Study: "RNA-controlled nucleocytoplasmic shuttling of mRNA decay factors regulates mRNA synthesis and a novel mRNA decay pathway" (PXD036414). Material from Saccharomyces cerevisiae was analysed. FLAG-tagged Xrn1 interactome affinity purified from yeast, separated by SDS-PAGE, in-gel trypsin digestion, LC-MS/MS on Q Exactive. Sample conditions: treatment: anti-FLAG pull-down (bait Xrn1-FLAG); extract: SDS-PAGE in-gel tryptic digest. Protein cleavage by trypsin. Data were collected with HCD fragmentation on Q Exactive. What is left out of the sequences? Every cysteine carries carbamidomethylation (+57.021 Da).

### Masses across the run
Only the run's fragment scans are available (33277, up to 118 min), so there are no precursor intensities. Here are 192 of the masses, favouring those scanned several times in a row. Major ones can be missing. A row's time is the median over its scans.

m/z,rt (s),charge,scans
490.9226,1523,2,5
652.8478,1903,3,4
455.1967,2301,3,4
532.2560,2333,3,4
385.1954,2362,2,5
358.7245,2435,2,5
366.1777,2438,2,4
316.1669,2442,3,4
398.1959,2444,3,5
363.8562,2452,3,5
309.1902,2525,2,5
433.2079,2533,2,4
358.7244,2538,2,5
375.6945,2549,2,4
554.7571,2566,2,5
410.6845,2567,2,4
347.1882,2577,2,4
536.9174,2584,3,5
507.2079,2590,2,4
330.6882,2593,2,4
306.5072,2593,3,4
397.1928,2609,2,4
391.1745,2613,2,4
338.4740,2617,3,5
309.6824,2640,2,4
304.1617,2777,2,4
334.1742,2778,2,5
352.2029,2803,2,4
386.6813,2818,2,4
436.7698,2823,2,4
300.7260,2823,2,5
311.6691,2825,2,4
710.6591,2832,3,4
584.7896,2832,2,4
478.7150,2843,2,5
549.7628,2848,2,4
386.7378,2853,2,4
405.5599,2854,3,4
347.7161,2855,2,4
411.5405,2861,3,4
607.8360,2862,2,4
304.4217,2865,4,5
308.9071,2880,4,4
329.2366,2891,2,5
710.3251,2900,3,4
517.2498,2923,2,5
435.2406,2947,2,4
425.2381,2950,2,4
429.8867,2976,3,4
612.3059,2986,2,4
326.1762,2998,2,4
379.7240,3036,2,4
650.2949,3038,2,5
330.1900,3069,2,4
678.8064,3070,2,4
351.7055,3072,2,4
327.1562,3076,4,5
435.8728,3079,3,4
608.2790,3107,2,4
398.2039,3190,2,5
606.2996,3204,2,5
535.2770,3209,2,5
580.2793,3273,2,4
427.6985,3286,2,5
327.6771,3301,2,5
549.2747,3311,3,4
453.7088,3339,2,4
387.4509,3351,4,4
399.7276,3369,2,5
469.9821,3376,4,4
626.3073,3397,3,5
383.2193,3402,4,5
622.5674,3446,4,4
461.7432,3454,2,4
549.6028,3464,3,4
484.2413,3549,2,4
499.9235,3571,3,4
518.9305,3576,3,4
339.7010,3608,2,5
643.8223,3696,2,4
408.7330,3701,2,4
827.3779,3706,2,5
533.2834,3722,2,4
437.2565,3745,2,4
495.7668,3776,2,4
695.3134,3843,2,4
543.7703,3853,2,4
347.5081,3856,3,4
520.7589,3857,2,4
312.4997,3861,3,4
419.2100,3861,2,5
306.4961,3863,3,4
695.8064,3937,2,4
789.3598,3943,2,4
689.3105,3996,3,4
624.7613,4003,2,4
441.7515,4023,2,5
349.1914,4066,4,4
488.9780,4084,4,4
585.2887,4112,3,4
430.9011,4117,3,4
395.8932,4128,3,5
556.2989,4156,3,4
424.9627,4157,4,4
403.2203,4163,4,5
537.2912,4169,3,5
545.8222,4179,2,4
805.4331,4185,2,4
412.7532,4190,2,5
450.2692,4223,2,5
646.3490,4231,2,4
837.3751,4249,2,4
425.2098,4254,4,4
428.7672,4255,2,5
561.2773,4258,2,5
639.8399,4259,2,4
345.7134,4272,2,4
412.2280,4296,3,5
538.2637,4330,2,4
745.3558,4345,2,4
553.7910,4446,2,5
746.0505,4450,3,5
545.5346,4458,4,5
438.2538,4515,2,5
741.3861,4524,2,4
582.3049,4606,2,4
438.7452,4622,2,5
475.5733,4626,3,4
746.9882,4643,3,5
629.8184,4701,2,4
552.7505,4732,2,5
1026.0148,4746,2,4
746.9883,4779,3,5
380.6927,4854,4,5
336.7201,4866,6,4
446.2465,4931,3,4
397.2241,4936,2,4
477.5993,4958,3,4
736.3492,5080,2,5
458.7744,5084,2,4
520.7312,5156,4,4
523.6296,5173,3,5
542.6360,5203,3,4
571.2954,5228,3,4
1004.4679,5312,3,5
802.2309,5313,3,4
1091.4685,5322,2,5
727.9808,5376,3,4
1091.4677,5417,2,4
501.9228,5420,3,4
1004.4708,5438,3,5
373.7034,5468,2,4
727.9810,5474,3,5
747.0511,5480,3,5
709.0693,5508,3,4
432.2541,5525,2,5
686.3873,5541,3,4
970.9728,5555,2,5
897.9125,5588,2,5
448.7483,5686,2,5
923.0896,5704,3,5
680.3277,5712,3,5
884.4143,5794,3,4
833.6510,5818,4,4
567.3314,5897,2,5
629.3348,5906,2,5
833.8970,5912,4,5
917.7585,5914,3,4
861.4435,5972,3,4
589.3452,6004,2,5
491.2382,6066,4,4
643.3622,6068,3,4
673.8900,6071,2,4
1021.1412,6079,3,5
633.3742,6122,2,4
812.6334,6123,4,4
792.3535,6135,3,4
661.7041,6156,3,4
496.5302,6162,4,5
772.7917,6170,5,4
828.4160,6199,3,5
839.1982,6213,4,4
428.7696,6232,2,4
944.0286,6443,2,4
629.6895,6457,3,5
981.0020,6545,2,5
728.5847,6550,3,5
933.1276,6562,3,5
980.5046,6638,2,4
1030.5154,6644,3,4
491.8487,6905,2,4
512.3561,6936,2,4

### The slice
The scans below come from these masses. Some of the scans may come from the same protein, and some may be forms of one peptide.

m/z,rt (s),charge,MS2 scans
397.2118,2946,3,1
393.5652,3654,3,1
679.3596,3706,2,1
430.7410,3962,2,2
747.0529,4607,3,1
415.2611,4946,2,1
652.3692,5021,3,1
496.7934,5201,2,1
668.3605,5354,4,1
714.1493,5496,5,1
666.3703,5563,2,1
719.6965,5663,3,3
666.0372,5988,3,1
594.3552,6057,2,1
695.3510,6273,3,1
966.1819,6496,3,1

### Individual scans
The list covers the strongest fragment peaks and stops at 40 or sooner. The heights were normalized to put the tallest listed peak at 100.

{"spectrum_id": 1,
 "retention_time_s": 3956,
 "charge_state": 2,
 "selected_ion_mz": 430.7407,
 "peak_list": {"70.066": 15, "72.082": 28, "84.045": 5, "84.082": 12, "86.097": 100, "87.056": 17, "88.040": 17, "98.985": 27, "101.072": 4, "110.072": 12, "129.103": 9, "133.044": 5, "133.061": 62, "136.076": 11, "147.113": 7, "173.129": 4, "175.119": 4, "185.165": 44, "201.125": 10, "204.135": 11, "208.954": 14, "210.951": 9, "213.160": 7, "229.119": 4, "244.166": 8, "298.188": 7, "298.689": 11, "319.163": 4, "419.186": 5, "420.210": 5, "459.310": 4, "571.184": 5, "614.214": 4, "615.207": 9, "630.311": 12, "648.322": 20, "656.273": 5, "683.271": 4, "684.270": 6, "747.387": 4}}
Best hit: unknown

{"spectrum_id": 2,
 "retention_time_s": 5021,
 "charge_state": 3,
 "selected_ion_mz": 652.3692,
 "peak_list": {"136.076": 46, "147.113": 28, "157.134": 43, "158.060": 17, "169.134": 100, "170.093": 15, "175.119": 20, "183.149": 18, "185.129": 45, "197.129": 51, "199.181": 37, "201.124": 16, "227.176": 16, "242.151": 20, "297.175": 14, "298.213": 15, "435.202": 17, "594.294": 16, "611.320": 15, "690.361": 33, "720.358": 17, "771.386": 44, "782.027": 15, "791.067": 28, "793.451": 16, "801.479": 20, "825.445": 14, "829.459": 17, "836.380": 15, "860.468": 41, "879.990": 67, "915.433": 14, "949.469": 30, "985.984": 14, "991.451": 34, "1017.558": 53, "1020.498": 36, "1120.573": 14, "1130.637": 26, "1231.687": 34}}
Best hit: PVTGAQGITLSEGNEILKK
Reliability: 0.90
Fragment annotation: [(147.113, "y_1+"), (801.479, "y_7+"), (1017.558, "y_9+"), (1130.637, "y_10+"), (1231.687, "y_11+"), (829.459, "y_16++"), (879.990, "y_17++"), (197.129, "b_2+"), (611.320, "b_7+"), (825.445, "b_9+"), (594.294, "b_7-NH3+"), (169.134, "a_2+")]

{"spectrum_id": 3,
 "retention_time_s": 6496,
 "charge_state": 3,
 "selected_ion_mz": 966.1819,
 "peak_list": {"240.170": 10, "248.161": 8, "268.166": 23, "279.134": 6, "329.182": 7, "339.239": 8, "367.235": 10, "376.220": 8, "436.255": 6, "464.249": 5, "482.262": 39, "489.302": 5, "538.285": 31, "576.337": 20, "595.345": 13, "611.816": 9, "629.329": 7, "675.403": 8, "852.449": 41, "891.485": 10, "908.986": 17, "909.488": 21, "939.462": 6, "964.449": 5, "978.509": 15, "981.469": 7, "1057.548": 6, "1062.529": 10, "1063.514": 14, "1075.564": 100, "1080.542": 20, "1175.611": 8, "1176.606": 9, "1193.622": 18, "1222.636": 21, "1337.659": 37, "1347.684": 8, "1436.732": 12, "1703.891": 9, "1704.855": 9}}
Best hit: GGLTYNDFLVLPGLVDFPSSEVSLQTK
Reliability: 0.90
Fragment annotation: [(248.161, "y_2+"), (376.220, "y_3+"), (489.302, "y_4+"), (576.337, "y_5+"), (675.403, "y_6+"), (891.485, "y_8+"), (978.509, "y_9+"), (1075.564, "y_10+"), (538.285, "y_10++"), (1222.636, "y_11+"), (611.816, "y_11++"), (1337.659, "y_12+"), (1436.732, "y_13+"), (1703.891, "y_16+"), (852.449, "y_16++"), (908.986, "y_17++"), (329.182, "b_4+"), (981.469, "b_9+"), (1080.542, "b_10+"), (1193.622, "b_11+"), (1347.684, "b_13+"), (1057.548, "y_10-H2O+"), (964.449, "b_9-NH3+"), (1062.529, "b_10-H2O+"), (1063.514, "b_10-NH3+"), (1175.611, "b_11-H2O+"), (1176.606, "b_11-NH3+"), (268.166, "LPG internal"), (367.235, "VLPG internal"), (482.262, "PGLVD internal"), (629.329, "PGLVDF internal"), (909.488, "y_17++ M+1")]

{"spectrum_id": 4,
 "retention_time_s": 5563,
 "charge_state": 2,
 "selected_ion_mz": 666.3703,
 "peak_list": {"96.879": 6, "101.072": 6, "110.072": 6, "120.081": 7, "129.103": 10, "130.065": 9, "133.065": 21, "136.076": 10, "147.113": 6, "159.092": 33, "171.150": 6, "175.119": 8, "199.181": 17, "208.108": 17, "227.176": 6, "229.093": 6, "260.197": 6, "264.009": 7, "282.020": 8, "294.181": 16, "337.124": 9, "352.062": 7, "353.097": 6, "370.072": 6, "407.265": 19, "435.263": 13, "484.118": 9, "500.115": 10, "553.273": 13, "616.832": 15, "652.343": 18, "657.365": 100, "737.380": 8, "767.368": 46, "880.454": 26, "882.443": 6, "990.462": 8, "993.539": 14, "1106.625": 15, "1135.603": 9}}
Best hit: QPILLDVYSQR
Reliability: 0.99
Fragment annotation: [(175.119, "y_1+"), (553.273, "y_4+"), (652.343, "y_5+"), (767.368, "y_6+"), (880.454, "y_7+"), (993.539, "y_8+"), (1106.625, "y_9+"), (208.108, "b_2-H2O+"), (435.263, "b_4-NH3+"), (101.072, "a_1+"), (657.365, "prec-H2O++"), (199.181, "IL-CO internal"), (227.176, "IL internal"), (136.076, "immonium Y")]

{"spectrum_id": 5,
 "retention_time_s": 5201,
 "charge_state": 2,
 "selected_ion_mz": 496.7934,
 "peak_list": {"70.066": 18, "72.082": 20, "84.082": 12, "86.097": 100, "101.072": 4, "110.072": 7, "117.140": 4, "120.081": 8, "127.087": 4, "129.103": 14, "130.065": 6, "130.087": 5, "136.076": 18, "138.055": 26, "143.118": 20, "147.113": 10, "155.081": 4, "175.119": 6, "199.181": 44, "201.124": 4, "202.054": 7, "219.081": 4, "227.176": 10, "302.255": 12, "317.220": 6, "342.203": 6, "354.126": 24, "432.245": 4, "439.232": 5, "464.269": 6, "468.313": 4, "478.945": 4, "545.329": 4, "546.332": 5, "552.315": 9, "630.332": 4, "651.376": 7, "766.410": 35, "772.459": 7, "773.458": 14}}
Best hit: LIDVLYTR
Reliability: 0.98
Fragment annotation: [(175.119, "y_1+"), (439.232, "y_3+"), (552.315, "y_4+"), (766.410, "y_6+"), (227.176, "b_2+"), (342.203, "b_3+"), (199.181, "a_2+"), (72.082, "immonium V"), (86.097, "immonium L/I"), (136.076, "immonium Y")]

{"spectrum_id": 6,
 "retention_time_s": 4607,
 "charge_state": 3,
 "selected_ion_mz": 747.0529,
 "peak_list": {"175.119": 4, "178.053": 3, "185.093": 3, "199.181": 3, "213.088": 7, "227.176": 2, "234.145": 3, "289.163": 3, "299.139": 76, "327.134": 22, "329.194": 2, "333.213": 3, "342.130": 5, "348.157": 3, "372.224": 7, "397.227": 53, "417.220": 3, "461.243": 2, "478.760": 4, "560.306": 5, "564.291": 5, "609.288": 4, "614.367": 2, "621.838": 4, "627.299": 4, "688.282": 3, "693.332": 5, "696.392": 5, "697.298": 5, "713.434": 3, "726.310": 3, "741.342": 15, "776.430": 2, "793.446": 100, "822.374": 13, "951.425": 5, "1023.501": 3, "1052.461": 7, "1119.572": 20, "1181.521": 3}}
Best hit: no confident match

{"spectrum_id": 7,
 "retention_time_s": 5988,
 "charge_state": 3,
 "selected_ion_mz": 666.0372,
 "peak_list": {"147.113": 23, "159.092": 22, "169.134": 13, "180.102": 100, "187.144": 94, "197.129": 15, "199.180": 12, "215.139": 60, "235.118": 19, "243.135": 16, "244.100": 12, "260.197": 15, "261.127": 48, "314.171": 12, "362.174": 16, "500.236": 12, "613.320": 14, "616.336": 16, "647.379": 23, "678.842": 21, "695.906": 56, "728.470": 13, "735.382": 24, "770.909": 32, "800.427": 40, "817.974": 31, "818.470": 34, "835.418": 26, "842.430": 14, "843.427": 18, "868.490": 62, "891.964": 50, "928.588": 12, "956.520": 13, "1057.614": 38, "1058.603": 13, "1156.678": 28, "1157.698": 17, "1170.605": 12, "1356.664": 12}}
Best hit: LM[Oxidation]TPFPHVETVNIQLLK
Reliability: 0.99
Fragment annotation: [(147.113, "y_1+"), (260.197, "y_2+"), (187.144, "y_3++"), (728.470, "y_6+"), (928.588, "y_8+"), (647.379, "y_11++"), (695.906, "y_12++"), (817.974, "y_14++"), (868.490, "y_15++"), (261.127, "b_2+"), (362.174, "b_3+"), (197.129, "b_2-CH4SO+"), (235.118, "PH internal"), (818.470, "y_14++ M+1")]

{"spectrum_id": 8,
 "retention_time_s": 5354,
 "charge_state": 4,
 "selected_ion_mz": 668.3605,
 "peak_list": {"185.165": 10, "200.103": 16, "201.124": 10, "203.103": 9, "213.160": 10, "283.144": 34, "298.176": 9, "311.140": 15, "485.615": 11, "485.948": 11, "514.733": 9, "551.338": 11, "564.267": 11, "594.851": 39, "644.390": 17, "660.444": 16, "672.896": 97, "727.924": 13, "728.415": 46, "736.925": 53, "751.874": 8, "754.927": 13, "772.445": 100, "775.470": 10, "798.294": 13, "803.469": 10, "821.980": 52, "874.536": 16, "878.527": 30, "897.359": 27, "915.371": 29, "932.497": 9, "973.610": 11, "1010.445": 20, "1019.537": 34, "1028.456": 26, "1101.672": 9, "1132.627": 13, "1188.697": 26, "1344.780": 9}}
Best hit: YFSESDSVLVAQGVSGAVVDKGSIKK
Reliability: 0.90
Fragment annotation: [(660.444, "y_6+"), (775.470, "y_7+"), (874.536, "y_8+"), (973.610, "y_9+"), (1101.672, "y_11+"), (551.338, "y_11++"), (1188.697, "y_12+"), (594.851, "y_12++"), (644.390, "y_13++"), (1344.780, "y_14+"), (672.896, "y_14++"), (736.925, "y_15++"), (772.445, "y_16++"), (821.980, "y_17++"), (878.527, "y_18++"), (311.140, "b_2+"), (915.371, "b_8+"), (1028.456, "b_9+"), (727.924, "y_15-H2O++"), (728.415, "y_15-NH3++"), (798.294, "b_7-H2O+"), (897.359, "b_8-H2O+"), (1010.445, "b_9-H2O+"), (283.144, "a_2+"), (185.165, "VL-CO internal"), (200.103, "AQ internal"), (201.124, "SI internal"), (213.160, "VL internal")]

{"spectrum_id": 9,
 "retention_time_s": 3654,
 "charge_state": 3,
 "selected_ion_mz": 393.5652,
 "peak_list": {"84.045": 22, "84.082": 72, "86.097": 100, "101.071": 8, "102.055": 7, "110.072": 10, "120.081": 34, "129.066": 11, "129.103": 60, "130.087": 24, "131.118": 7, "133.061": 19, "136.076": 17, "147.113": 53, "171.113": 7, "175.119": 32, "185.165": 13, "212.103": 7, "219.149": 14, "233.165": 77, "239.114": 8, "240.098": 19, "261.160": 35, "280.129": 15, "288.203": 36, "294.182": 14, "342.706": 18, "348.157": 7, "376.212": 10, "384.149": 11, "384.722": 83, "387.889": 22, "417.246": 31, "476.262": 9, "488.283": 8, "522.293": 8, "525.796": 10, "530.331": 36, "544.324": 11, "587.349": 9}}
Best hit: KVATEKDFLK
Reliability: 0.90
Fragment annotation: [(147.113, "y_1+"), (522.293, "y_4+"), (476.262, "y_8++"), (525.796, "y_9++"), (129.103, "y_1-H2O+"), (130.087, "y_1-NH3+"), (387.889, "prec-NH3+++"), (84.045, "immonium E-H2O"), (84.082, "immonium K-NH3"), (86.097, "immonium L/I"), (102.055, "immonium E"), (120.081, "immonium F")]

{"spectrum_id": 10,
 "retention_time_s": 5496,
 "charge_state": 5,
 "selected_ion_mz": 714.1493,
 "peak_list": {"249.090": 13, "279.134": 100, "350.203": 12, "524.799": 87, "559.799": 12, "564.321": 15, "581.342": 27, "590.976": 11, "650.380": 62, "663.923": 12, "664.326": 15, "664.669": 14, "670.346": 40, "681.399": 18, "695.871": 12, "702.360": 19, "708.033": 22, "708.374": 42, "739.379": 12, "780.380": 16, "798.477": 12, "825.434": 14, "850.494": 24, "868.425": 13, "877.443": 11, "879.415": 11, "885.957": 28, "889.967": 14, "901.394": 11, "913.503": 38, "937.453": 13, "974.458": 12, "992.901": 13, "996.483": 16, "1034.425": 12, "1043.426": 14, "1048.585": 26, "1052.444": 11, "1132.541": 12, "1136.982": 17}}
Best hit: TYHQSPFM[Oxidation]DQYKEEDSTVSILPTSLPQIHR picked at isotope +3
Reliability: 0.55
Fragment annotation: [(650.380, "y_5+"), (850.494, "y_7+"), (1048.585, "y_9+"), (524.799, "y_9++"), (350.203, "y_9+++"), (581.342, "y_10++"), (681.399, "y_12++"), (1052.444, "b_17++"), (992.901, "b_16-H2O++"), (1043.426, "b_17-H2O++"), (1136.982, "b_19-NH3++")]

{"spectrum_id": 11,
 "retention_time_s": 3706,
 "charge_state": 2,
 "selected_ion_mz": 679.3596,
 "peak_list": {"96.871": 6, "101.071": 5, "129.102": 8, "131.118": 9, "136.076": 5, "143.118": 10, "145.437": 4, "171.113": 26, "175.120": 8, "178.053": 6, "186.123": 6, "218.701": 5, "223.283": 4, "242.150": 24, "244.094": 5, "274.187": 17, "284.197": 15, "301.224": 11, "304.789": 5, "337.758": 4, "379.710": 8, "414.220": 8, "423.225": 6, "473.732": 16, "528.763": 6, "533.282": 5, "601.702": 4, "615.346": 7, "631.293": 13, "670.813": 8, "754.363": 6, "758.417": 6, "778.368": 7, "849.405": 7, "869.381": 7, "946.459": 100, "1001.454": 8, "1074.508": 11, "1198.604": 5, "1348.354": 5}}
Best hit: AVLQPASNSTDVR
Reliability: 0.99
Fragment annotation: [(175.120, "y_1+"), (274.187, "y_2+"), (778.368, "y_7+"), (849.405, "y_8+"), (946.459, "y_9+"), (473.732, "y_9++"), (1074.508, "y_10+"), (171.113, "b_2+"), (284.197, "b_3+"), (143.118, "a_2+"), (242.150, "LQ internal"), (101.071, "immonium Q")]

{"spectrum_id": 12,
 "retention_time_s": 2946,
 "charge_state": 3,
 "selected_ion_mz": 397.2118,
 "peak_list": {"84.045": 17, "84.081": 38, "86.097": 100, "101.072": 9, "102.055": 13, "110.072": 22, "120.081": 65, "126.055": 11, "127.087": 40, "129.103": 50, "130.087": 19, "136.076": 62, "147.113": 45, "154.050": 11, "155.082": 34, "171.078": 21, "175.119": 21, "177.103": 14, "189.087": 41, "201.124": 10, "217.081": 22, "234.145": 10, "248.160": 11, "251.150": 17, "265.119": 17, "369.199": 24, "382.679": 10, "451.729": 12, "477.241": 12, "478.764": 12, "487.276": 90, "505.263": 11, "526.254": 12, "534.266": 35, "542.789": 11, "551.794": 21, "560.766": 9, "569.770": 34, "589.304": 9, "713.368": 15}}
Best hit: SEVRDQINTK
Reliability: 0.75
Fragment annotation: [(147.113, "y_1+"), (248.160, "y_2+"), (487.276, "y_8++"), (551.794, "y_9++"), (217.081, "b_2+"), (129.103, "y_1-H2O+"), (130.087, "y_1-NH3+"), (478.764, "y_8-NH3++"), (542.789, "y_9-H2O++"), (189.087, "a_2+"), (84.045, "immonium E-H2O"), (84.081, "immonium K-NH3"), (86.097, "immonium L/I"), (101.072, "immonium Q"), (102.055, "immonium E")]

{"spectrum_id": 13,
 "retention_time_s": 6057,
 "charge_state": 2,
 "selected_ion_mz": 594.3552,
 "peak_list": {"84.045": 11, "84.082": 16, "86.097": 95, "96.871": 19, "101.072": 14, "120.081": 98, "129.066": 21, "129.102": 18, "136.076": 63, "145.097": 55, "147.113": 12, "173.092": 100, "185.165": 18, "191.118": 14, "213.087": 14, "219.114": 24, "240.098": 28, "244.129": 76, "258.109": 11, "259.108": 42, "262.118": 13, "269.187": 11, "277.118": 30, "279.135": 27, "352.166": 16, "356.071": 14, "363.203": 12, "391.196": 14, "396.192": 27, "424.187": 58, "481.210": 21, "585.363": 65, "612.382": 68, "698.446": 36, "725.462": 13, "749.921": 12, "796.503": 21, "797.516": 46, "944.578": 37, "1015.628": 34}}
Best hit: TAAFVIPVLEK
Reliability: 0.99
Fragment annotation: [(147.113, "y_1+"), (585.363, "y_5+"), (698.446, "y_6+"), (797.516, "y_7+"), (944.578, "y_8+"), (1015.628, "y_9+"), (173.092, "b_2+"), (244.129, "b_3+"), (391.196, "b_4+"), (129.102, "y_1-H2O+"), (145.097, "a_2+"), (363.203, "a_4+"), (191.118, "AF-CO internal"), (219.114, "AF internal"), (84.045, "immonium E-H2O"), (84.082, "immonium K-NH3"), (86.097, "immonium L/I"), (120.081, "immonium F")]

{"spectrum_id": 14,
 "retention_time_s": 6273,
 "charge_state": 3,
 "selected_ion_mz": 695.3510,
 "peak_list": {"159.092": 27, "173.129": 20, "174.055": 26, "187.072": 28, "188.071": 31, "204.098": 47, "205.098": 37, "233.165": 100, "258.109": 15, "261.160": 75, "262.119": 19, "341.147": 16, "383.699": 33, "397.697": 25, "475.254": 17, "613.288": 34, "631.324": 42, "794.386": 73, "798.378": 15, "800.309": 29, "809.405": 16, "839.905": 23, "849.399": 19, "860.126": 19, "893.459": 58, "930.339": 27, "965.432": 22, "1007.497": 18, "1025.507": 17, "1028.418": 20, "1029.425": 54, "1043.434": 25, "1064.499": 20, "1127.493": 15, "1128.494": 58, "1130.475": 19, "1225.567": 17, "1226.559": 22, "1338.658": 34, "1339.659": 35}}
Best hit: unknown

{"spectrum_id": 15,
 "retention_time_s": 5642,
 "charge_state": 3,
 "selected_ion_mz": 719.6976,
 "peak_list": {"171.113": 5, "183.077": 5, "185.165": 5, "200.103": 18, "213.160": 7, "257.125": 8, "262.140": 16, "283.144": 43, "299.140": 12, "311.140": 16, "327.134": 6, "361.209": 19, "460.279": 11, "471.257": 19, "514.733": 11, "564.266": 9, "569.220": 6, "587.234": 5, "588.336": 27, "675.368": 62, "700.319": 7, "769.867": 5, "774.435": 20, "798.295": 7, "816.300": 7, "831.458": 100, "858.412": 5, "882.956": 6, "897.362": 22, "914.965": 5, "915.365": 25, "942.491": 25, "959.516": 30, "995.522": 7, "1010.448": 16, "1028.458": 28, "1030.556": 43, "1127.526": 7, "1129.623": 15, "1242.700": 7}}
Relative to scan 8, this peptide measures about 513.34 Da lighter. Recurring here: scan 8's b_2+, b_8+ and b_9+. Shifted by that mass: scan 8's y_9+ to 460.279 (y_4+ here), y_11+ to 588.336 (y_6+ here), y_12+ to 675.368 (y_7+ here).
Best hit: YFSESDSVLVAQGVSGAVVDK
Reliability: 0.99
Fragment annotation: [(262.140, "y_2+"), (361.209, "y_3+"), (460.279, "y_4+"), (588.336, "y_6+"), (675.368, "y_7+"), (774.435, "y_8+"), (831.458, "y_9+"), (959.516, "y_10+"), (1030.556, "y_11+"), (1129.623, "y_12+"), (1242.700, "y_13+"), (311.140, "b_2+"), (816.300, "b_7+"), (915.365, "b_8+"), (1028.458, "b_9+"), (1127.526, "b_10+"), (942.491, "y_10-NH3+"), (471.257, "y_10-H2O++"), (914.965, "y_19-H2O++"), (798.295, "b_7-H2O+"), (897.362, "b_8-H2O+"), (1010.448, "b_9-H2O+"), (283.144, "a_2+"), (171.113, "VA internal"), (185.165, "VL-CO internal"), (200.103, "AQ internal"), (213.160, "VL internal"), (257.125, "AQG internal")]

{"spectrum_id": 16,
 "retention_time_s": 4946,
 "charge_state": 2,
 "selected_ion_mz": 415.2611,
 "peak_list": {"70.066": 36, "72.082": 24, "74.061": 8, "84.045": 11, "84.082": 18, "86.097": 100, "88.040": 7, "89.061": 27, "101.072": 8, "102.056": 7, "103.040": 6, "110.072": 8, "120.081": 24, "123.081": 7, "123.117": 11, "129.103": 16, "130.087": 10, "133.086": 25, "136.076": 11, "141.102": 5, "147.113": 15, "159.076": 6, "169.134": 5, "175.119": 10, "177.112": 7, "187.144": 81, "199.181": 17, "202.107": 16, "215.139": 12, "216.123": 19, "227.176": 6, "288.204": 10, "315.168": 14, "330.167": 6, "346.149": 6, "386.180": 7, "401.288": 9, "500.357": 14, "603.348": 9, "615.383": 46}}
Best hit: TLDVILR
Reliability: 0.99
Fragment annotation: [(175.119, "y_1+"), (288.204, "y_2+"), (401.288, "y_3+"), (500.357, "y_4+"), (615.383, "y_5+"), (215.139, "b_2+"), (330.167, "b_3+"), (74.061, "a_1+"), (187.144, "a_2+"), (199.181, "IL-CO internal"), (227.176, "IL internal"), (72.082, "immonium V"), (86.097, "immonium L/I"), (88.040, "immonium D")]

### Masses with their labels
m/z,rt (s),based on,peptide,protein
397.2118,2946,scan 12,SEVRDQINTK (uncertain),"RVB2, if the peptide is right"
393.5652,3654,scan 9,KVATEKDFLK,RPT1
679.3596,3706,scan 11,AVLQPASNSTDVR,GCN1
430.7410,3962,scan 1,unknown,-
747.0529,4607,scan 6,unknown,-
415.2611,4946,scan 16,TLDVILR,MCM6
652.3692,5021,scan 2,PVTGAQGITLSEGNEILKK,IMD3 (or a close relative)
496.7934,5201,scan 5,LIDVLYTR,RKR1
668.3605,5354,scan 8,YFSESDSVLVAQGVSGAVVDKGSIKK,IMD3 (or a close relative)
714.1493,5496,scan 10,TYHQSPFM[Oxidation]DQYKEEDSTVSILPTSLPQIHR picked at isotope +3 (uncertain),"SNF1, if the peptide is right"
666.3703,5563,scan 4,QPILLDVYSQR,GCD1
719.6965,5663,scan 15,YFSESDSVLVAQGVSGAVVDK,IMD3 (or a close relative)
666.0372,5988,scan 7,LM[Oxidation]TPFPHVETVNIQLLK,TCB1
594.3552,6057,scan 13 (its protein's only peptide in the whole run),TAAFVIPVLEK,SPB4 (rests on one peptide)
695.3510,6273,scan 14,unknown,-
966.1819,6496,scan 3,GGLTYNDFLVLPGLVDFPSSEVSLQTK,IMD3

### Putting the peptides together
- Scans 2, 3, 8 and 15: 4 peptides of Inosine-5'-monophosphate dehydrogenase 3 (IMD3, P50095). These scans cover residues 35-61, 188-206 and 438-463 of its 523 residues. 3 of the peptides could also come from a close relative.